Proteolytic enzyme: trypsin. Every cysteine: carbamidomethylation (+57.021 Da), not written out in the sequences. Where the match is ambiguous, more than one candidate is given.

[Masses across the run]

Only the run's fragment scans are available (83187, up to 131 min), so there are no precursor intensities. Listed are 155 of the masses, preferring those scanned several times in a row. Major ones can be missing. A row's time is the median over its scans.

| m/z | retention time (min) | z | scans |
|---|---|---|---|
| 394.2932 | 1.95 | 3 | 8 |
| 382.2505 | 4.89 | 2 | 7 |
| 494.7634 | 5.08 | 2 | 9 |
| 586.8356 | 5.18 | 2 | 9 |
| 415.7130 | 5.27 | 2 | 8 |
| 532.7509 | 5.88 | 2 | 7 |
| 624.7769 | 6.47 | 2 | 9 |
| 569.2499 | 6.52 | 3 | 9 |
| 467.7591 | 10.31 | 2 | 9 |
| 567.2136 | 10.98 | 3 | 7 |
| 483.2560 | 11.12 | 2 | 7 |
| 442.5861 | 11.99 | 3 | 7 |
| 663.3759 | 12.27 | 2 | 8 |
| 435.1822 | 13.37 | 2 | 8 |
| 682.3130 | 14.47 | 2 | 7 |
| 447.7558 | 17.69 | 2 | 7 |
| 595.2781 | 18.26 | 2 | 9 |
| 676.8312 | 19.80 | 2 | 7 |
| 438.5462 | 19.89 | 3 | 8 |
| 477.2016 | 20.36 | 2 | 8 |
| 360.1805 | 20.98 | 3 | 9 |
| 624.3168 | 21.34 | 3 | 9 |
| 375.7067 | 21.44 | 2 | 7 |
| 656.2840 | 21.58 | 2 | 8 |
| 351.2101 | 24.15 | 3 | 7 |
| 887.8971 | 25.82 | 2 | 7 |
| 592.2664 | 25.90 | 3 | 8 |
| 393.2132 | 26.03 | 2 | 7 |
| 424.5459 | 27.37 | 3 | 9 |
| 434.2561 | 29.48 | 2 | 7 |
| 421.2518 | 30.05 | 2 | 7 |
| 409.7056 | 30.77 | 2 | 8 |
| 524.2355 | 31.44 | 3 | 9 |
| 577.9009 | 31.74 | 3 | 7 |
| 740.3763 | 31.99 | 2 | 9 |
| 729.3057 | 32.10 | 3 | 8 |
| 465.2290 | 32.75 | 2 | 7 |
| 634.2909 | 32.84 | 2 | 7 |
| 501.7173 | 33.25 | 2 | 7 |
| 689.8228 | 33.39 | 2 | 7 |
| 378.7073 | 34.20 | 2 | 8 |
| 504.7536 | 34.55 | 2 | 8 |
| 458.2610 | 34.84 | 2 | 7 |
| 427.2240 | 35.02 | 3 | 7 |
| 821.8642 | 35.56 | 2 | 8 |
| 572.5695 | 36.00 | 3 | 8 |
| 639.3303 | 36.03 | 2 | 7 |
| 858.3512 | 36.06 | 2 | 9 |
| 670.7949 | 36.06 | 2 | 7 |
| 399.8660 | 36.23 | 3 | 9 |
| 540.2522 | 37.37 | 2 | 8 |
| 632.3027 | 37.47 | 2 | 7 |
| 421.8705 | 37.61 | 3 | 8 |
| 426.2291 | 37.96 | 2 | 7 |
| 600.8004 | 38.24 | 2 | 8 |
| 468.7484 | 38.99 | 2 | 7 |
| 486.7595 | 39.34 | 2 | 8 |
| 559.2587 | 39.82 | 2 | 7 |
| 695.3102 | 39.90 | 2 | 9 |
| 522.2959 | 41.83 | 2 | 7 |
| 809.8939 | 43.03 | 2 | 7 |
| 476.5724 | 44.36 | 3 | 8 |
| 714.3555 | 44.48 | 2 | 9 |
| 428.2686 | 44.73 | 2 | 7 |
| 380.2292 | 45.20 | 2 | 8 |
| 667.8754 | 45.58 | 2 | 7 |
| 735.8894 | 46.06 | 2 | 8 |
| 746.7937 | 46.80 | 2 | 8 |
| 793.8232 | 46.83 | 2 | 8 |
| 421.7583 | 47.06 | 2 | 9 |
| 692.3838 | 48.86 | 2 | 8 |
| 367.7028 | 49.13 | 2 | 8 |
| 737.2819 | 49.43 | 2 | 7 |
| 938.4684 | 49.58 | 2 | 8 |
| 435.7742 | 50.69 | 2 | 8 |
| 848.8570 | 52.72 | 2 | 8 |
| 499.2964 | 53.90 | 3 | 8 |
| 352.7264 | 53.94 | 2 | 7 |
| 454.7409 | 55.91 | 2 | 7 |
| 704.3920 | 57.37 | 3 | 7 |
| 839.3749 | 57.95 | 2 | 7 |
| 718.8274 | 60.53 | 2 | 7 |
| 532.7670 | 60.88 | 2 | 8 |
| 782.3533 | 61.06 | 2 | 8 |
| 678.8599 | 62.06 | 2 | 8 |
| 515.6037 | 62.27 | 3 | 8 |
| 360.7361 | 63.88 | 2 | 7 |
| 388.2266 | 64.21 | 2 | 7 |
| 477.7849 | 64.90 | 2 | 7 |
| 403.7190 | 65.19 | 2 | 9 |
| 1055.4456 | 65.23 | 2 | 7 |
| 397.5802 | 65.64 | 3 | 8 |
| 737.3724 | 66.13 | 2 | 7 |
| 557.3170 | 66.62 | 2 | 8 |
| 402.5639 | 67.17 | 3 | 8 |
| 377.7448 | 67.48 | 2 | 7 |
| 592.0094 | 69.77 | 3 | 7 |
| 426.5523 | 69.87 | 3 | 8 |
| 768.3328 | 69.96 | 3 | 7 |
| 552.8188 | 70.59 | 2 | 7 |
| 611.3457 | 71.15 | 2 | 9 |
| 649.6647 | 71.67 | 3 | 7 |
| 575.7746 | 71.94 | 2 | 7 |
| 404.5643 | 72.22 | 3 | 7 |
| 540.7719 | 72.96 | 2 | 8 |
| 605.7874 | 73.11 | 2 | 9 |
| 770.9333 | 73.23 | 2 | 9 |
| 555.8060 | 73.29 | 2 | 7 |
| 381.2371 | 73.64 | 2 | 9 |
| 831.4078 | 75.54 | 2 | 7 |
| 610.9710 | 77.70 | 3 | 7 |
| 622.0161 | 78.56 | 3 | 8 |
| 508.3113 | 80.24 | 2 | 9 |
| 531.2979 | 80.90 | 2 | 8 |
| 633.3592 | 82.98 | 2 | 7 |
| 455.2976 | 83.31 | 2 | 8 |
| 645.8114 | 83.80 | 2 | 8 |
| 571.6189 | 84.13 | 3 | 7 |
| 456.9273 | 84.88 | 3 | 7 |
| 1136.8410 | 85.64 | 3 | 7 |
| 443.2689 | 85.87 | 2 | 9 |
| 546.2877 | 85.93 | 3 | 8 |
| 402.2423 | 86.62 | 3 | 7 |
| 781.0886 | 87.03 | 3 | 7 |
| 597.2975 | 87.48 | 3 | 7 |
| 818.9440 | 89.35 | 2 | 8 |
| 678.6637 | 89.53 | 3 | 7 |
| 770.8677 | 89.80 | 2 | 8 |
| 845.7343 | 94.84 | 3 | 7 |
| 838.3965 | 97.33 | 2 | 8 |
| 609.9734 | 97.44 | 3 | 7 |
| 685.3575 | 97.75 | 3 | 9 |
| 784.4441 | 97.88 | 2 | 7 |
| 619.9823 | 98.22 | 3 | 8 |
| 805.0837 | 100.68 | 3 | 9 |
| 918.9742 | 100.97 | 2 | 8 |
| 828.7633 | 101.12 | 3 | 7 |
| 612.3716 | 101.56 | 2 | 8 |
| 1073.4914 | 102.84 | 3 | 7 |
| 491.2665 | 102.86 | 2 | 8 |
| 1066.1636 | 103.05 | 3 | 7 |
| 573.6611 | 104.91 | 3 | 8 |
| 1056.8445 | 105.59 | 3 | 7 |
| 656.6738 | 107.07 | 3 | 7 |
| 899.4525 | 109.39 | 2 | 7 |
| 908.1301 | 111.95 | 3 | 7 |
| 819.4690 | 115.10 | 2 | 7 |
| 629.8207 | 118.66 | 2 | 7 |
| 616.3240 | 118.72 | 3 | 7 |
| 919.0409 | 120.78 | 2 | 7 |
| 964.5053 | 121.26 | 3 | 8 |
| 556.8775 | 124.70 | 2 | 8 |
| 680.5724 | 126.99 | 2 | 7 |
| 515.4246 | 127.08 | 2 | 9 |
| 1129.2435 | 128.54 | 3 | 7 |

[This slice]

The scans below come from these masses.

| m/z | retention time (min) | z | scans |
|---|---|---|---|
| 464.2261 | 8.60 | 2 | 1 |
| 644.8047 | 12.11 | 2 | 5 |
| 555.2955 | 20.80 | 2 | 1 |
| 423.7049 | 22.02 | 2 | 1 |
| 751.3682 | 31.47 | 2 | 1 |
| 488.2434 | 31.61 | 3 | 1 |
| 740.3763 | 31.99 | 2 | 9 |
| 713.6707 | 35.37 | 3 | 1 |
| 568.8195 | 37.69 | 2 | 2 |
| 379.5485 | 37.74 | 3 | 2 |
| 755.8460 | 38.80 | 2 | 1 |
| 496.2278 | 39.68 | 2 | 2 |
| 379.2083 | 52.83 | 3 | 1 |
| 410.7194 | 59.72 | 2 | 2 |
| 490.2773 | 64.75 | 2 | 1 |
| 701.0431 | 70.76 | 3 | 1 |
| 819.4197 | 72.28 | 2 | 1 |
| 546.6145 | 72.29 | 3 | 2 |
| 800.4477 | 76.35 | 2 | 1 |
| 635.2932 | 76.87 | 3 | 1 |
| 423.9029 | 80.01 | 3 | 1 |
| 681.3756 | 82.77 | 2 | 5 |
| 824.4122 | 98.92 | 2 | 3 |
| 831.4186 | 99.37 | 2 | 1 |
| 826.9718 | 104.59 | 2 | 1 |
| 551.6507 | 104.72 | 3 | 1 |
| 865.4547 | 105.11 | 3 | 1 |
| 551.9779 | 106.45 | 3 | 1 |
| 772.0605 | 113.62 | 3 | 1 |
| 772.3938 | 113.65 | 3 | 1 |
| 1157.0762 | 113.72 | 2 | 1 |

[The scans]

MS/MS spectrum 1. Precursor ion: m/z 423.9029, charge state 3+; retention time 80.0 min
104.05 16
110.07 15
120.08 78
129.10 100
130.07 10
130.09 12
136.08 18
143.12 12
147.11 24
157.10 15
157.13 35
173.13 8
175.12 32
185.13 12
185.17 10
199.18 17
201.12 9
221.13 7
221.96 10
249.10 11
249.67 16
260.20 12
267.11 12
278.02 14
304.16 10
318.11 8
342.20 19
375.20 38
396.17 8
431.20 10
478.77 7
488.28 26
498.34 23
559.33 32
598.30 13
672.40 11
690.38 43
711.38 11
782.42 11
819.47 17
Peak identities: 110.07 imm H; 120.08 imm F; 157.13 a2; 175.12 y1; 185.13 b2; 249.10 internal-EH-H2O; 267.11 internal-EH; 304.16 y2; 375.20 y3; 478.77 y8^2; 488.28 y4; 598.30 b5; 672.40 y6; 711.38 b6; 782.42 b7; 819.47 y7
Proposed sequence: ALEHFLALAER
Chance of being right: 99%

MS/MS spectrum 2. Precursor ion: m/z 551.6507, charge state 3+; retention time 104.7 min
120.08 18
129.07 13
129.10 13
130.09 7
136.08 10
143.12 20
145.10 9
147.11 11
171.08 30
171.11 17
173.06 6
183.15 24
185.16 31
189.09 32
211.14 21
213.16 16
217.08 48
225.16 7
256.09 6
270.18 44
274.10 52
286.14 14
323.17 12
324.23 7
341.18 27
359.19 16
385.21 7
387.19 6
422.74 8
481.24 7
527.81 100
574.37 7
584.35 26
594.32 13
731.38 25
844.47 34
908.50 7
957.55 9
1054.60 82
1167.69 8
Peak identities: 129.10 y1-H2O; 130.09 y1-NH3; 136.08 imm Y; 143.12 internal-GI-CO; 147.11 y1; 171.11 internal-GI; 173.06 internal-DG; 183.15 internal-LP-CO; 185.16 internal-IV-CO; 189.09 a2; 211.14 internal-LP; 213.16 internal-IV; 217.08 b2; 256.09 b3-H2O; 270.18 internal-GIV; 274.10 b3; 286.14 internal-DGI; 324.23 internal-LPI; 359.19 a4; 385.21 internal-DGIV; 387.19 b4; 422.74 y7^2; 481.24 y4; 527.81 y9^2; 574.37 internal-PILHL; 584.35 y10^2; 594.32 y5; 731.38 y6; 844.47 y7; 957.55 y8; 1054.60 y9; 1167.69 y10
Proposed sequence: TDGIVLPILHLNGYK
Chance of being right: 99%

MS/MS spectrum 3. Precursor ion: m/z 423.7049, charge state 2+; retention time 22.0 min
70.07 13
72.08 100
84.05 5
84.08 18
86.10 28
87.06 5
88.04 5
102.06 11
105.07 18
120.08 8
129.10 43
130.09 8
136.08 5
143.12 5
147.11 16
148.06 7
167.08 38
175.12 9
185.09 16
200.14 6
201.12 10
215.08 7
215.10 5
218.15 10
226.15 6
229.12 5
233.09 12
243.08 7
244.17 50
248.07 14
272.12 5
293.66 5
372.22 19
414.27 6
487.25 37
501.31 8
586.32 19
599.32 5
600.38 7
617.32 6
Peak identities: 70.07 imm P; 72.08 imm V; 84.05 imm E-H2O; 84.08 imm K-NH3; 88.04 imm D; 102.06 a1; 129.10 y1-H2O; 130.09 y1-NH3; 147.11 y1; 215.10 internal-VD; 226.15 y2-H2O; 233.09 a2; 243.08 b2-H2O; 244.17 y2; 272.12 internal-VDG; 293.66 y6^2; 372.22 y4; 487.25 y5; 586.32 y6
Proposed sequence: EMVDGAPK
Chance of being right: 99%

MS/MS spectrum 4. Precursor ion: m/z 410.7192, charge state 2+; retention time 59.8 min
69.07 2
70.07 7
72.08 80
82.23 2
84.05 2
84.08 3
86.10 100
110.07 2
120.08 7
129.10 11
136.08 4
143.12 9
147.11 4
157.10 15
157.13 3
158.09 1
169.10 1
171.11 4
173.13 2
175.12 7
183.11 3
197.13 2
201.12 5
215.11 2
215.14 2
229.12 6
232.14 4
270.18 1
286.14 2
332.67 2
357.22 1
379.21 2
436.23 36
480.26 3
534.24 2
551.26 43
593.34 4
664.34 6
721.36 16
Peak identities: 72.08 imm V; 86.10 imm L/I; 120.08 imm F; 129.10 a2; 157.10 b2; 158.09 y1-NH3; 175.12 y1; 201.12 internal-LD-CO; 229.12 internal-LD; 270.18 b3; 332.67 y5^2; 436.23 y3; 551.26 y4; 664.34 y5
Proposed sequence: GVLDNFR
Chance of being right: 80%

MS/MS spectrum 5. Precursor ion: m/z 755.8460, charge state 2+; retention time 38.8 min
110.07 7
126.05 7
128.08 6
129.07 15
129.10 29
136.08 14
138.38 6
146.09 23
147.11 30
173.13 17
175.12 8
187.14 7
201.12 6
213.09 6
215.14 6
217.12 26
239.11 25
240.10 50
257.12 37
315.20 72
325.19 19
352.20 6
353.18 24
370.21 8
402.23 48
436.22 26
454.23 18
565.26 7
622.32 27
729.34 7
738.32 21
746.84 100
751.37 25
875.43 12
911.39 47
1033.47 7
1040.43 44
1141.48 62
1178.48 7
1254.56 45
Peak identities: 129.10 y1-H2O; 136.08 imm Y; 147.11 y1; 187.14 internal-LT-CO; 201.12 y2-NH3; 215.14 internal-LT; 239.11 b2-H2O; 240.10 b2-NH3; 257.12 b2; 315.20 y3; 352.20 b3-H2O; 353.18 b3-NH3; 370.21 b3; 402.23 y4; 454.23 b4-NH3; 622.32 y6; 746.84 p-H2O^2; 751.37 y7; 911.39 y8; 1040.43 y9; 1141.48 y10; 1178.48 b10-H2O; 1254.56 y11
Proposed sequence: QQLTECEGYSPAK
Chance of being right: 99%

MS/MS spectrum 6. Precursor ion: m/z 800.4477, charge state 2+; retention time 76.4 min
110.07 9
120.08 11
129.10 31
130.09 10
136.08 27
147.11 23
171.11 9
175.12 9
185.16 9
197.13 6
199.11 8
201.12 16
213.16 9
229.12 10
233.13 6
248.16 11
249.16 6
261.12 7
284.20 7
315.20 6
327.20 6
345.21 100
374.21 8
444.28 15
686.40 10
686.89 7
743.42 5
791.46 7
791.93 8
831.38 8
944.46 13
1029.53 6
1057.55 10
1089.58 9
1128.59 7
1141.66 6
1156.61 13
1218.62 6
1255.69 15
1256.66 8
Peak identities: 129.10 y1-H2O; 130.09 y1-NH3; 147.11 y1; 171.11 internal-PT-CO; 185.16 internal-IV-CO; 197.13 internal-VP; 199.11 internal-PT; 201.12 a2; 213.16 internal-IV; 229.12 b2; 248.16 y2; 327.20 y3-H2O; 345.21 y3; 444.28 y4; 686.40 y12^2; 791.46 p-H2O^2; 791.93 p-NH3^2; 831.38 b7; 944.46 b8; 1057.55 b9; 1141.66 y10; 1156.61 b10; 1255.69 b11
Proposed sequence: DLTEDKEIIVVPTK
Chance of being right: 99%

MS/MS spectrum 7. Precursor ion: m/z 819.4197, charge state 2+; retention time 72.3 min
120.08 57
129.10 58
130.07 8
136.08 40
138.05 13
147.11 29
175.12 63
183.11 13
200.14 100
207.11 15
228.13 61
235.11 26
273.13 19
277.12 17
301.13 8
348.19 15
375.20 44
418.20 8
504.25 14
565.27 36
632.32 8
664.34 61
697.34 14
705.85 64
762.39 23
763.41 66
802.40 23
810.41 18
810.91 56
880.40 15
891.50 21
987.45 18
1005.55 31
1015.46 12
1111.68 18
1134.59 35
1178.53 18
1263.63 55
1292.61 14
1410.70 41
Peak identities: 120.08 imm F; 175.12 y1; 200.14 a2; 228.13 b2; 277.12 internal-FE; 375.20 b3; 418.20 y3; 504.25 b4; 565.27 y4; 632.32 y10^2; 664.34 y5; 697.34 y11-NH3^2; 705.85 y11^2; 762.39 y12^2; 763.41 y6; 810.41 p-H2O^2; 810.91 p-NH3^2; 891.50 y7; 1005.55 y8; 1134.59 y9; 1263.63 y10; 1410.70 y11
Proposed sequence: NLFEENKVVFNER
Chance of being right: 99%

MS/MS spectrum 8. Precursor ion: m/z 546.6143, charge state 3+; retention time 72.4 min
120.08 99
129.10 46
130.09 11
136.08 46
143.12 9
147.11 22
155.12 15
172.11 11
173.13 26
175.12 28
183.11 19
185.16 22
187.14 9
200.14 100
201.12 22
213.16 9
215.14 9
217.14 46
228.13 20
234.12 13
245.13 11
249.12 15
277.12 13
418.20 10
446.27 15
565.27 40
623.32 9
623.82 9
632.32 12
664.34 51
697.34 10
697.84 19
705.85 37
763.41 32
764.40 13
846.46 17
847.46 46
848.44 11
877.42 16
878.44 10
The same neutral mass as scan 7, in a different charge state and at about the same time. Shared peaks include scan 7's b2, y1, y3, y4, y5, y6, y10^2 and y11^2.
Peak identities: 120.08 imm F; 175.12 y1; 200.14 a2; 228.13 b2; 249.12 internal-FE-CO; 277.12 internal-FE; 418.20 y3; 565.27 y4; 623.32 y10-H2O^2; 623.82 y10-H2O^2+i; 632.32 y10^2; 664.34 y5; 697.34 y11-NH3^2; 705.85 y11^2; 763.41 y6
Proposed sequence: NLFEENKVVFNER
Chance of being right: 99%

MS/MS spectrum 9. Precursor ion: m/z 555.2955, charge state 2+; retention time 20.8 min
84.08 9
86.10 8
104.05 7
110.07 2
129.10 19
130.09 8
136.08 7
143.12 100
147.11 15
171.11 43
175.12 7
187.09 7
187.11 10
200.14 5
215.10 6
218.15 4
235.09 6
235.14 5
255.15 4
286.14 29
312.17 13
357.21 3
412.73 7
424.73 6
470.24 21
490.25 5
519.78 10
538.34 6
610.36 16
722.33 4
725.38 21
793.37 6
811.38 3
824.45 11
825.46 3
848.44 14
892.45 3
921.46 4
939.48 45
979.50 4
Peak identities: 84.08 imm K-NH3; 86.10 imm L/I; 129.10 y1-H2O; 130.09 y1-NH3; 136.08 imm Y; 143.12 a2; 147.11 y1; 171.11 b2; 187.11 internal-VD-CO; 200.14 y2-H2O; 215.10 internal-VD; 218.15 y2; 286.14 b3; 412.73 y7^2; 470.24 y8^2; 519.78 y9^2; 824.45 y7; 892.45 b8; 921.46 y8-H2O; 939.48 y8
Proposed sequence: AVDIDSKYAK
Chance of being right: 85%

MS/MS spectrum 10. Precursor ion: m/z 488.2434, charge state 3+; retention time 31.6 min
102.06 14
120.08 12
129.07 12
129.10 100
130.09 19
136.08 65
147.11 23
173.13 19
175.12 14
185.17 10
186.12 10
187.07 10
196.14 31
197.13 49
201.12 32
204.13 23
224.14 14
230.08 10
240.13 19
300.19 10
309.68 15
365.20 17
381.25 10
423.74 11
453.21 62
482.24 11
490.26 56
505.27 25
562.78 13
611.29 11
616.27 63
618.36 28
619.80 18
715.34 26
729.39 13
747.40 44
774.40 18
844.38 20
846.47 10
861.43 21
Peak identities: 102.06 imm E; 129.10 y1-H2O; 130.09 y1-NH3; 136.08 imm Y; 147.11 y1; 186.12 y2-H2O; 197.13 a2; 204.13 y2; 230.08 internal-ND; 309.68 y6^2; 365.20 y7-H2O^2; 423.74 y8^2; 482.24 p-H2O^3; 490.26 y5; 505.27 y9^2; 562.78 y10^2; 611.29 y11-NH3^2; 618.36 y6; 619.80 y11^2; 729.39 y7-H2O; 747.40 y7; 846.47 y8
Proposed sequence: (pyro)-QINDYVEKGTQGK
Chance of being right: 99%

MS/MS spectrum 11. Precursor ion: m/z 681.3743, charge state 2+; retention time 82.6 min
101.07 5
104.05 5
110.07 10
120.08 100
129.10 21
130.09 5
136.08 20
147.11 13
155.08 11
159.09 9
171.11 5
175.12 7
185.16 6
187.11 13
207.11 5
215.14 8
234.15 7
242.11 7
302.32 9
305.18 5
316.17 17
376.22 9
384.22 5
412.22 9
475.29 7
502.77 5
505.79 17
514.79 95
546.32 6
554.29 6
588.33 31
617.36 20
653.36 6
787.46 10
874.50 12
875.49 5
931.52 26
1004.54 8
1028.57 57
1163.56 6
Peak identities: 120.08 imm F; 129.10 y1-H2O; 130.09 y1-NH3; 147.11 y1; 155.08 internal-PG; 171.11 internal-GI; 187.11 b2; 234.15 y2; 242.11 internal-PGS; 305.18 y3; 316.17 b3-H2O; 376.22 y4; 412.22 internal-PGSGI; 475.29 y5; 505.79 y12-H2O^2; 514.79 y12^2; 546.32 y6; 588.33 y13^2; 617.36 y7; 787.46 y9; 874.50 y10; 931.52 y11; 1028.57 y12
Proposed sequence: VSFPGSGIAAVAASK
Chance of being right: 99%

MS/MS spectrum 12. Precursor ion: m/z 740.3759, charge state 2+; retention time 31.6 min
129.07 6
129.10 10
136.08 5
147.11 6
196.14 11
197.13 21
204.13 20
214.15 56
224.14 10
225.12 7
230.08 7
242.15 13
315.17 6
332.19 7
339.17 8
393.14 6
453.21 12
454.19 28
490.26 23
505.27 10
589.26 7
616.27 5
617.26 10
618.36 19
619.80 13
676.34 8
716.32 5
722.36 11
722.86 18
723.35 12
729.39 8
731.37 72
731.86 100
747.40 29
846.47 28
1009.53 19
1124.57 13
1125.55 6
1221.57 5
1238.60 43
Compared with scan 10, the neutral mass is about 17.03 Da heavier. Shared peaks include scan 10's y1, y2, y5, y6, y7, y8, y9^2 and y11^2.
Peak identities: 129.10 y1-H2O; 136.08 imm Y; 147.11 y1; 204.13 y2; 214.15 a2; 224.14 b2-H2O; 225.12 b2-NH3; 230.08 internal-ND; 242.15 b2; 315.17 y3-NH3; 332.19 y3; 339.17 b3-NH3; 393.14 internal-NDY; 453.21 b4-H2O; 454.19 b4-NH3; 490.26 y5; 505.27 y9^2; 616.27 b5-H2O; 617.26 b5-NH3; 618.36 y6; 619.80 y11^2; 676.34 y12^2; 716.32 b6-NH3; 729.39 y7-H2O; 731.37 p-H2O^2; 731.86 p-NH3^2; 747.40 y7; 846.47 y8; 1009.53 y9; 1124.57 y10; 1221.57 y11-NH3; 1238.60 y11
Proposed sequence: QINDYVEKGTQGK
Chance of being right: 99%

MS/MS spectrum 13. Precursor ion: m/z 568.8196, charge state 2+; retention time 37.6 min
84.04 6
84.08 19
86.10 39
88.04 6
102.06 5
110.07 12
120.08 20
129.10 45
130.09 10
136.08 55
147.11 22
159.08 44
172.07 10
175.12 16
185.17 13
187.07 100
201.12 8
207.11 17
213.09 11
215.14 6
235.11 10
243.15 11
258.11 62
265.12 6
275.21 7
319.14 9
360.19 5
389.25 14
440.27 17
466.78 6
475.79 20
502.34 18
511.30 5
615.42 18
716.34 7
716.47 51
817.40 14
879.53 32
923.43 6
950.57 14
Peak identities: 84.08 imm K-NH3; 86.10 imm L/I; 88.04 a1; 129.10 y1-H2O; 130.09 y1-NH3; 136.08 imm Y; 147.11 y1; 159.08 a2; 187.07 b2; 207.11 internal-AY-CO; 215.14 internal-TI; 235.11 internal-AY; 243.15 internal-NK; 258.11 b3; 265.12 internal-YT; 275.21 y2; 389.25 y3; 440.27 y7^2; 466.78 y8-H2O^2; 475.79 y8^2; 502.34 y4; 511.30 y9^2; 615.42 y5; 716.47 y6; 879.53 y7; 950.57 y8
Proposed sequence: DAAYTIINKK
Chance of being right: 99%

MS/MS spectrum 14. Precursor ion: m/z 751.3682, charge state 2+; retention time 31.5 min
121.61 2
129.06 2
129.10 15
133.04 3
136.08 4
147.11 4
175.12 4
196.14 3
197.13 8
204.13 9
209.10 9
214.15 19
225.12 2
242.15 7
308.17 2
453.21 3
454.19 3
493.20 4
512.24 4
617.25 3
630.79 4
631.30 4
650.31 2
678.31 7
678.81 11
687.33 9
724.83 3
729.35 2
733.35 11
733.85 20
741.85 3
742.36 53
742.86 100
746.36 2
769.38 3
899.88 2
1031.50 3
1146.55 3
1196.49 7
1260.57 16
Against scan 12, the neutral mass is about 21.98 Da heavier. The peaks in common include that scan's b2, y1 and y2. Shifted by that mass, divided by the ion's charge: scan 12's y7 to 769.38, y9 to 1031.50, y10 to 1146.55, y11 to 1260.57, y11^2 to 630.79.
Peak identities: 129.10 y1-H2O; 136.08 imm Y; 147.11 y1; 204.13 y2; 214.15 a2; 225.12 b2-NH3; 242.15 b2; 453.21 b4-H2O; 454.19 b4-NH3; 617.25 b5-NH3; 630.79 y11^2; 631.30 y11^2+i; 678.31 b12^2; 687.33 y12^2; 733.35 b6; 742.36 p-H2O^2; 742.86 p-NH3^2; 769.38 y7; 1031.50 y9; 1146.55 y10; 1260.57 y11
Proposed sequence: QINDYVEKGTQGK, carrying a sodium ion in place of a proton (+21.982 Da) at an undetermined site
Chance of being right: 90%

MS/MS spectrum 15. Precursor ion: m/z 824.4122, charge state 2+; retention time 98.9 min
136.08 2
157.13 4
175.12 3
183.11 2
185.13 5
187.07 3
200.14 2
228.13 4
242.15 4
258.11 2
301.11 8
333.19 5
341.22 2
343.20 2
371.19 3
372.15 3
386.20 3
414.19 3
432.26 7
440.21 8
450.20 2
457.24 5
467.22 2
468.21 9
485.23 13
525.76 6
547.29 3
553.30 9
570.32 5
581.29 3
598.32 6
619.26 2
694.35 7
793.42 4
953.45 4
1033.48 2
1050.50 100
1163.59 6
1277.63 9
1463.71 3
Peak identities: 157.13 a2; 175.12 y1; 185.13 b2; 187.07 internal-GE; 200.14 internal-NL-CO; 228.13 internal-NL; 242.15 b3; 258.11 internal-AGE; 301.11 internal-GEN; 333.19 y3; 343.20 a4; 371.19 b4; 372.15 internal-AGEN; 432.26 y4; 457.24 a5; 467.22 b5-H2O; 468.21 b5-NH3; 485.23 b5; 525.76 y9^2; 547.29 y5; 570.32 a6; 581.29 b6-NH3; 598.32 b6; 619.26 internal-PCVFD; 694.35 y6; 793.42 y7; 953.45 y8; 1033.48 y9-NH3; 1050.50 y9; 1163.59 y10; 1277.63 y11
Proposed sequence: IAGENLPCVFDVSAR
Chance of being right: 99%

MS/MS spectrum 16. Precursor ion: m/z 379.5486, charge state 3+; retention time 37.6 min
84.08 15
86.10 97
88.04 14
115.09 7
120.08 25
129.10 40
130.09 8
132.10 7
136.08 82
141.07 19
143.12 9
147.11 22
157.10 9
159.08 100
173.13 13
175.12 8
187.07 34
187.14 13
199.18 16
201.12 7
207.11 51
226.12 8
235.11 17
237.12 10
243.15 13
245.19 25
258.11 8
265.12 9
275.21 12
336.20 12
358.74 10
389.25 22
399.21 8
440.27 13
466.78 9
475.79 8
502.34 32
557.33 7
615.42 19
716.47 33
The same neutral mass as scan 13, at another charge and at about the same time. The peaks in common include scan 13's y1, y2, y3, y4, y5, y6, y7^2 and y8^2.
Peak identities: 84.08 imm K-NH3; 86.10 imm L/I; 88.04 a1; 129.10 y1-H2O; 130.09 y1-NH3; 136.08 imm Y; 147.11 y1; 159.08 a2; 187.07 b2; 207.11 internal-AY-CO; 235.11 internal-AY; 237.12 internal-YT-CO; 243.15 internal-NK; 258.11 b3; 265.12 internal-YT; 275.21 y2; 358.74 y6^2; 389.25 y3; 440.27 y7^2; 466.78 y8-H2O^2; 475.79 y8^2; 502.34 y4; 615.42 y5; 716.47 y6
Proposed sequence: DAAYTIINKK
Chance of being right: 99%

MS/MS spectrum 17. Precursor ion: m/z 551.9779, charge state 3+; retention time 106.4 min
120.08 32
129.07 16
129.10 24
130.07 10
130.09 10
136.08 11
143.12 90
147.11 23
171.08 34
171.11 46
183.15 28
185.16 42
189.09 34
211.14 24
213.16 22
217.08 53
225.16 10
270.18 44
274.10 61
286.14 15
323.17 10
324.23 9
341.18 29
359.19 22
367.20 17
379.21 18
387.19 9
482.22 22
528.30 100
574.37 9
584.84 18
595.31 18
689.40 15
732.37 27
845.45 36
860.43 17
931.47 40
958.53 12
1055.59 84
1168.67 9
Against scan 2, the neutral mass is about 0.98 Da heavier. Recurring here: that scan's b2, b3, b4 and y1. Shifted by that mass: that scan's y4 to 482.22, y5 to 595.31, y6 to 732.37, y7 to 845.45, y8 to 958.53.
Peak identities: 129.10 y1-H2O; 130.09 y1-NH3; 136.08 imm Y; 143.12 internal-GI-CO; 147.11 y1; 171.11 internal-GI; 183.15 internal-LP-CO; 185.16 internal-IV-CO; 189.09 a2; 211.14 internal-LP; 213.16 internal-IV; 217.08 b2; 270.18 internal-GIV; 274.10 b3; 286.14 internal-DGI; 324.23 internal-LPI; 359.19 a4; 367.20 y3; 387.19 b4; 482.22 y4; 528.30 y9^2; 574.37 internal-PILHL; 584.84 y10^2; 595.31 y5; 689.40 internal-PILHLN(deam); 732.37 y6; 845.45 y7; 958.53 y8; 1055.59 y9; 1168.67 y10
Proposed sequence: TDGIVLPILHLN(deam)GYK
Chance of being right: 99%

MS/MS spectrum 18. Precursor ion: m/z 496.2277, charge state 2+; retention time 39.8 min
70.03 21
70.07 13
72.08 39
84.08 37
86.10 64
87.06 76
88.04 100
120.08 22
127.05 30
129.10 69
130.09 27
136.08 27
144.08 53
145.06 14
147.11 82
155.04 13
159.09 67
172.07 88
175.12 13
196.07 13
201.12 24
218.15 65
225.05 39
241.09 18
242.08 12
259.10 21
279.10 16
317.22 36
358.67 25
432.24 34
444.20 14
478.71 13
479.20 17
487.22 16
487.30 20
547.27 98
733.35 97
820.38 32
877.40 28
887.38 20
Peak identities: 72.08 imm V; 84.08 imm K-NH3; 87.06 a1; 88.04 imm D; 127.05 internal-GS-H2O; 129.10 y1-H2O; 130.09 y1-NH3; 144.08 a2; 145.06 internal-GS; 147.11 y1; 155.04 b2-NH3; 159.09 imm W; 172.07 b2; 201.12 y2-NH3; 218.15 y2; 241.09 b3-H2O; 242.08 b3-NH3; 259.10 b3; 317.22 y3; 358.67 y6-NH3^2; 432.24 y4; 487.22 p-H2O^2; 547.27 y5; 733.35 y6; 820.38 y7; 877.40 y8
Proposed sequence: NGSWDDVAK
Chance of being right: 99%

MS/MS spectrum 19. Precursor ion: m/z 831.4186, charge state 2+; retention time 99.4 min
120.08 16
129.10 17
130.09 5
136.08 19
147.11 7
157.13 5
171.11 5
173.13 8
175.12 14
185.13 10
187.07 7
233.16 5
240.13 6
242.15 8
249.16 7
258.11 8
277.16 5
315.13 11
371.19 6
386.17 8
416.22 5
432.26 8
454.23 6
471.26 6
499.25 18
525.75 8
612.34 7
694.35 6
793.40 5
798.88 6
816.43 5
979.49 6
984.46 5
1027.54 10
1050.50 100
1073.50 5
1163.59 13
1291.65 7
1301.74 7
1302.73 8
Peak identities: nothing assigned
Proposed sequence: no peptide assigned

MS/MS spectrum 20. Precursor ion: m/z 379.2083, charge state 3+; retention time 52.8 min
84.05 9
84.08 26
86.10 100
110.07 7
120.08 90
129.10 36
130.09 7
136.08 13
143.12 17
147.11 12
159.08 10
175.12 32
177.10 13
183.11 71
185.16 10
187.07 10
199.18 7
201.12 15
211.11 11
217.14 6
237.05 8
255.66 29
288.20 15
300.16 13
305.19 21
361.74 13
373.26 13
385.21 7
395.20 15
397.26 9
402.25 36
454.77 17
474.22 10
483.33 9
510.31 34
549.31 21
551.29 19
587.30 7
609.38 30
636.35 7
Peak identities: 84.05 imm E-H2O; 84.08 imm K-NH3; 86.10 imm L/I; 120.08 imm F; 175.12 y1; 288.20 y2; 385.21 y3-NH3; 402.25 y3; 474.22 b4; 549.31 y4; 587.30 b5
Proposed sequence: SKEELFNLR
Chance of being right: 99%

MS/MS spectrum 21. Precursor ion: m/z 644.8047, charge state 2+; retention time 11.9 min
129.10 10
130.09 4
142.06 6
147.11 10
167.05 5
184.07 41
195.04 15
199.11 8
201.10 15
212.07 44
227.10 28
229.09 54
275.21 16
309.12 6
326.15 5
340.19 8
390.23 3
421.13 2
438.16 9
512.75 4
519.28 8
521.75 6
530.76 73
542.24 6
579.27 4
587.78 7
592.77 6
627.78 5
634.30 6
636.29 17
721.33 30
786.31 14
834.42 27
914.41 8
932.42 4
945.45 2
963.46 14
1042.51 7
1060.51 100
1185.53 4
Peak identities: 129.10 y1-H2O; 130.09 y1-NH3; 147.11 y1; 199.11 internal-PE-CO; 201.10 a2; 212.07 b2-NH3; 227.10 internal-PE; 229.09 b2; 275.21 y2; 309.12 b3-NH3; 326.15 b3; 340.19 internal-PEI; 390.23 y3; 438.16 b4-NH3; 519.28 y4; 521.75 y9-H2O^2; 530.76 y9^2; 542.24 internal-PEISD; 579.27 y10-NH3^2; 587.78 y10^2; 634.30 y5; 636.29 p-NH3^2; 721.33 y6; 834.42 y7; 945.45 y8-H2O; 963.46 y8; 1042.51 y9-H2O; 1060.51 y9
Proposed sequence: NNPEISDEDKK
Chance of being right: 99%

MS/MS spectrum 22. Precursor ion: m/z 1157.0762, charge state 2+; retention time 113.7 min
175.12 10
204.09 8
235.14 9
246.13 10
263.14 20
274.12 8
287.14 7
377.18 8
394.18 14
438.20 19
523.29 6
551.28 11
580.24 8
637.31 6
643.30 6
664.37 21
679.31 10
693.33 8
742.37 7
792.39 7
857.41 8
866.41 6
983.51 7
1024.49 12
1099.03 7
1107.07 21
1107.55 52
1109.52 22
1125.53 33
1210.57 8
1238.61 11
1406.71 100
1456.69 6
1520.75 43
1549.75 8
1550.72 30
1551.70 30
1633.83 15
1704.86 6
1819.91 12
Peak identities: 175.12 y1; 235.14 a2; 263.14 b2; 287.14 y2-NH3; 394.18 b3; 637.31 y4; 679.31 b6; 792.39 b7; 866.41 y6; 1024.49 y8; 1125.53 y9; 1238.61 y10; 1406.71 y12; 1520.75 y13; 1633.83 y14; 1704.86 y15; 1819.91 y16
Proposed sequence: YVMVDALNPAITSATQWFER selected as M+1
Chance of being right: 99%

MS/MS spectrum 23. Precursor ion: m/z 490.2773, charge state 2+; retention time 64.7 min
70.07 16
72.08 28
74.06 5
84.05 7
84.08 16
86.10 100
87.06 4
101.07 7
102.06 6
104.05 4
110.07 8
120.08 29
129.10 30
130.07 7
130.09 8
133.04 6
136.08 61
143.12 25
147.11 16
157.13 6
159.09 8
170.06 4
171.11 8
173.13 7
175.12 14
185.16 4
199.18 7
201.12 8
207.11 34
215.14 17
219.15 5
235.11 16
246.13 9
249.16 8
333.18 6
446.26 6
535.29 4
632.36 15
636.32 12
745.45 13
Peak identities: 72.08 imm V; 84.05 imm E-H2O; 84.08 imm K-NH3; 86.10 imm L/I; 102.06 imm E; 129.10 y1-H2O; 130.09 y1-NH3; 136.08 imm Y; 143.12 internal-LG-CO; 147.11 y1; 171.11 internal-LG; 173.13 internal-IS-CO; 201.12 internal-IS; 207.11 a2; 235.11 b2; 333.18 y3; 446.26 y4; 632.36 y6; 745.45 y7
Proposed sequence: AYISVLGEK
Chance of being right: 90%

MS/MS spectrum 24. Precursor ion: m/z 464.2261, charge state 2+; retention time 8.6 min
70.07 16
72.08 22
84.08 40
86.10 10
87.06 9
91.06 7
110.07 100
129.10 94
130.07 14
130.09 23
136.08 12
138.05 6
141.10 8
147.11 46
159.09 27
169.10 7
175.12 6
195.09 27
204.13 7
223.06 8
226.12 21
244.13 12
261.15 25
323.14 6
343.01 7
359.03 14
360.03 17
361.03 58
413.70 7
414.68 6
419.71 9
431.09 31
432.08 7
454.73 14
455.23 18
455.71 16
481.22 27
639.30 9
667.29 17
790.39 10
Peak identities: 84.08 imm K-NH3; 87.06 imm N; 110.07 imm H; 129.10 y1-H2O; 130.09 y1-NH3; 147.11 y1; 159.09 imm W; 195.09 b2; 244.13 y2-NH3; 261.15 y2; 323.14 b3; 455.23 p-H2O^2; 455.71 p-NH3^2; 481.22 b5; 639.30 a6; 667.29 b6; 790.39 y7
Proposed sequence: HGQSAWNK
Chance of being right: 99%

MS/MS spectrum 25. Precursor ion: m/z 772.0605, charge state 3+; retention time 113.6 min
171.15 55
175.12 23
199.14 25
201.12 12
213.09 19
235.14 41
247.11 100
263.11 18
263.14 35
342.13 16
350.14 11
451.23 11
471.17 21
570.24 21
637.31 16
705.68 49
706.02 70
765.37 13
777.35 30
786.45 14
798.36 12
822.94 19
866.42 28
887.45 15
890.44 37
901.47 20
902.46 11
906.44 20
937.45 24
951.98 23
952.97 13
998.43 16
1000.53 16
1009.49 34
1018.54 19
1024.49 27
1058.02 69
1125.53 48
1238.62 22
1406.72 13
Peak identities: 175.12 y1; 235.14 a2; 263.14 b2; 451.23 y3; 637.31 y4; 765.37 y5; 866.42 y6; 906.44 b8; 937.45 y7; 1024.49 y8; 1125.53 y9; 1238.62 y10; 1406.72 y12
Proposed sequence: YVMVDALNPAITSATQWFER selected as M+2
Chance of being right: 45%
Runners-up: YVLADVMNPAITSATQWFER selected as M+2 (40%)
More than one sequence is compatible with the scan.

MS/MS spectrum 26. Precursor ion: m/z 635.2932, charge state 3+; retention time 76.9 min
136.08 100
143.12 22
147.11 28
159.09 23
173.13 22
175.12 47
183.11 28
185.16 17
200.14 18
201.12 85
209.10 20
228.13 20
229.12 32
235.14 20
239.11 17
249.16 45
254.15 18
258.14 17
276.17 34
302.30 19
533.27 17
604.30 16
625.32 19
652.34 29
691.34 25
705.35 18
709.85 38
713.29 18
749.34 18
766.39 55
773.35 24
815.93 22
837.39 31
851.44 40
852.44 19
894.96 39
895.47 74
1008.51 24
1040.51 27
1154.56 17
Peak identities: 159.09 imm W; 175.12 y1; 239.11 b2; 276.17 y2; 705.35 y6; 709.85 y12^2; 713.29 b6
Proposed sequence: THMDEVWDALADKDTR selected as M+1
Chance of being right: 80%

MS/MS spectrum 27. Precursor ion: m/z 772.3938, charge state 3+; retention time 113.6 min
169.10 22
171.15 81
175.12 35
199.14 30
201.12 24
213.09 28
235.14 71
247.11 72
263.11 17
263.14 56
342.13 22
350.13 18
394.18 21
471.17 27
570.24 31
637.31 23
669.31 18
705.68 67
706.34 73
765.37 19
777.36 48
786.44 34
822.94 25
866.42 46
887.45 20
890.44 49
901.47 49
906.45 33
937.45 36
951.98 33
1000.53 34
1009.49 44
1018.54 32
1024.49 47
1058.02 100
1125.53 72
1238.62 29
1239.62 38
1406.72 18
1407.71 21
Peak identities: 175.12 y1; 235.14 a2; 263.14 b2; 394.18 b3; 637.31 y4; 765.37 y5; 866.42 y6; 906.45 b8; 937.45 y7; 1024.49 y8; 1125.53 y9; 1238.62 y10; 1239.62 y10+i; 1406.72 y12; 1407.71 y12+i
Proposed sequence: YVMVDALNPAITSATQWFER selected as M+3
Chance of being right: 85%
Runners-up: YVLADVMNPAITSATQWFER selected as M+3 (5%)
More than one sequence is compatible with the scan.

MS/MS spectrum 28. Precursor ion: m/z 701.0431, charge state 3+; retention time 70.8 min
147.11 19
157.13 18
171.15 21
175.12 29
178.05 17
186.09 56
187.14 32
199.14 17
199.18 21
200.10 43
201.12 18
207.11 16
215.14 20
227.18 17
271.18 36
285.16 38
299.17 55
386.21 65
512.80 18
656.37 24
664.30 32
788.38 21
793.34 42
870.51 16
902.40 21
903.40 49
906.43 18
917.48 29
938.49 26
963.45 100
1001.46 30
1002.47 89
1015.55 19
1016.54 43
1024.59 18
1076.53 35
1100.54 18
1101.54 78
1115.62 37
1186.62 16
Peak identities: 175.12 y1; 386.21 y3; 512.80 b10^2; 656.37 b6; 664.30 y5; 793.34 y6; 906.43 y7; 963.45 y8; 1024.59 b10; 1076.53 y9
Proposed sequence: NKKDGIPATVIGIEYDPNR selected as M+1
Chance of being right: 90%

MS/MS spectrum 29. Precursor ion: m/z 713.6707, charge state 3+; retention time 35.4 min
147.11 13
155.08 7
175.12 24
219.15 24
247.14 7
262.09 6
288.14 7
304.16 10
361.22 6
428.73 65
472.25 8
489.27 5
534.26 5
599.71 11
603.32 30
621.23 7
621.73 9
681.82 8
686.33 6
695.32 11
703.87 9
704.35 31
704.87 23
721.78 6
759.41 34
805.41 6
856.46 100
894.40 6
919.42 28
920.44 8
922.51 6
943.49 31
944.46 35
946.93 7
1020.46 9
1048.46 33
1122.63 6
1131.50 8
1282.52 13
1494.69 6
Peak identities: 155.08 internal-PG; 175.12 y1; 219.15 a2; 247.14 b2; 361.22 y3; 428.73 y8^2; 472.25 y9^2; 489.27 y4; 534.26 internal-FTRE; 603.32 y5; 759.41 y7; 856.46 y8; 919.42 b8; 943.49 y9; 1048.46 b9; 1131.50 b10-CH4SO; 1282.52 b11
Proposed sequence: VFTRENGDEM(ox)SPGVNQSVR selected as M+1
Chance of being right: 99%

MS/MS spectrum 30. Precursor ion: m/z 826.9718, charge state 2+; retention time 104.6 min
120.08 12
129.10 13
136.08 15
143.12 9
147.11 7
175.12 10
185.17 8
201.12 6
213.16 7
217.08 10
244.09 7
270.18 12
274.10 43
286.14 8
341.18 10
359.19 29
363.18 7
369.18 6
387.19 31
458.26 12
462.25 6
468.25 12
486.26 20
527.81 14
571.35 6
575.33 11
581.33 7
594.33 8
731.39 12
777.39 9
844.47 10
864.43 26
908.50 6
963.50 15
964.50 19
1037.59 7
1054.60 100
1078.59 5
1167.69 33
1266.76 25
The same neutral mass as scan 2, in a different charge state and at about the same time. Shared peaks include that scan's b4, y1, y5, y6, y7, y9, y9^2 and y10.
Peak identities: 129.10 y1-H2O; 136.08 imm Y; 147.11 y1; 185.17 internal-IV-CO; 213.16 internal-IV; 217.08 b2; 270.18 internal-GIV; 274.10 b3; 286.14 internal-DGI; 359.19 a4; 369.18 b4-H2O; 387.19 b4; 458.26 a5; 468.25 b5-H2O; 486.26 b5; 527.81 y9^2; 581.33 b6-H2O; 594.33 y5; 731.39 y6; 844.47 y7; 1054.60 y9; 1167.69 y10; 1266.76 y11
Proposed sequence: TDGIVLPILHLNGYK
Chance of being right: 99%

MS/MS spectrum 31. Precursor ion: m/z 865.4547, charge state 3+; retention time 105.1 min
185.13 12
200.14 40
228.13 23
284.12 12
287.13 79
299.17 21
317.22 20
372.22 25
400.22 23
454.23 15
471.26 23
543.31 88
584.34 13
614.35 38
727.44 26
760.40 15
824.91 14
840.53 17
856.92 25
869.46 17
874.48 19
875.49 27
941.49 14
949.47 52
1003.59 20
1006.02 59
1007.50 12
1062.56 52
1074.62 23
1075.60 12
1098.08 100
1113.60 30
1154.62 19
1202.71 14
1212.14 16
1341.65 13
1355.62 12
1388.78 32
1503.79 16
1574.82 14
Peak identities: 185.13 internal-IA; 200.14 internal-KA; 228.13 internal-NI; 284.12 internal-PEG; 287.13 b3; 299.17 internal-ANI; 317.22 y3; 372.22 a4; 400.22 b4; 454.23 b5-NH3; 471.26 b5; 543.31 y5; 584.34 b6; 614.35 y6; 727.44 y7; 869.46 y16^2; 949.47 y17^2; 1006.02 y18^2; 1062.56 y19^2; 1074.62 y10; 1098.08 y20^2; 1154.62 y21^2; 1202.71 y11; 1388.78 y13
Proposed sequence: TANIALICYADGEKAYILAPEGLK
Chance of being right: 99%

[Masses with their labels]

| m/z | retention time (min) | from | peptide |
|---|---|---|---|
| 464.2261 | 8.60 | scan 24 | HGQSAWNK |
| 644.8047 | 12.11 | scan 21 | NNPEISDEDKK |
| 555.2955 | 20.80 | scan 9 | AVDIDSKYAK |
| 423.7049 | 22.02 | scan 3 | EMVDGAPK |
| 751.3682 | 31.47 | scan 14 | QINDYVEKGTQGK and a sodium ion in place of a proton (+21.982 Da), position not fixed by the fragments |
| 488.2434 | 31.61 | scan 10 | (pyro)-QINDYVEKGTQGK |
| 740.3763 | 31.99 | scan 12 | QINDYVEKGTQGK |
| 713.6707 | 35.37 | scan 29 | VFTRENGDEM(ox)SPGVNQSVR selected as M+1 |
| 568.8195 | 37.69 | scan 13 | DAAYTIINKK |
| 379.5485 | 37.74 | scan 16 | DAAYTIINKK |
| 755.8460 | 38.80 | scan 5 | QQLTECEGYSPAK |
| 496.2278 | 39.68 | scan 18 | NGSWDDVAK |
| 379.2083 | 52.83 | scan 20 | SKEELFNLR |
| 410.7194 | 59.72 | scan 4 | GVLDNFR (uncertain) |
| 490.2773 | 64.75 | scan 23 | AYISVLGEK |
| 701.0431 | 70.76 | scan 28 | NKKDGIPATVIGIEYDPNR selected as M+1 |
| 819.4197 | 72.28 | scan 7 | NLFEENKVVFNER |
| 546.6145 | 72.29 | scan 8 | NLFEENKVVFNER |
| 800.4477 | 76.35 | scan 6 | DLTEDKEIIVVPTK |
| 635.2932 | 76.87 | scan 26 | THMDEVWDALADKDTR selected as M+1 (uncertain) |
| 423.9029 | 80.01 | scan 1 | ALEHFLALAER |
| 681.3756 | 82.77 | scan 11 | VSFPGSGIAAVAASK |
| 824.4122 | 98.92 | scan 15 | IAGENLPCVFDVSAR |
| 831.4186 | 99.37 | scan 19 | unknown |
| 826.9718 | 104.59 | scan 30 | TDGIVLPILHLNGYK |
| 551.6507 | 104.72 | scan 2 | TDGIVLPILHLNGYK |
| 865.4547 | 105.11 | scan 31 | TANIALICYADGEKAYILAPEGLK |
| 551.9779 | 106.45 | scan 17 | TDGIVLPILHLN(deam)GYK |
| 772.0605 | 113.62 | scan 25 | YVMVDALNPAITSATQWFER selected as M+2 (only a guess) |
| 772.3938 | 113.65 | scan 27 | YVMVDALNPAITSATQWFER selected as M+3 |
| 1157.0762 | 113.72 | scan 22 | YVMVDALNPAITSATQWFER selected as M+1 |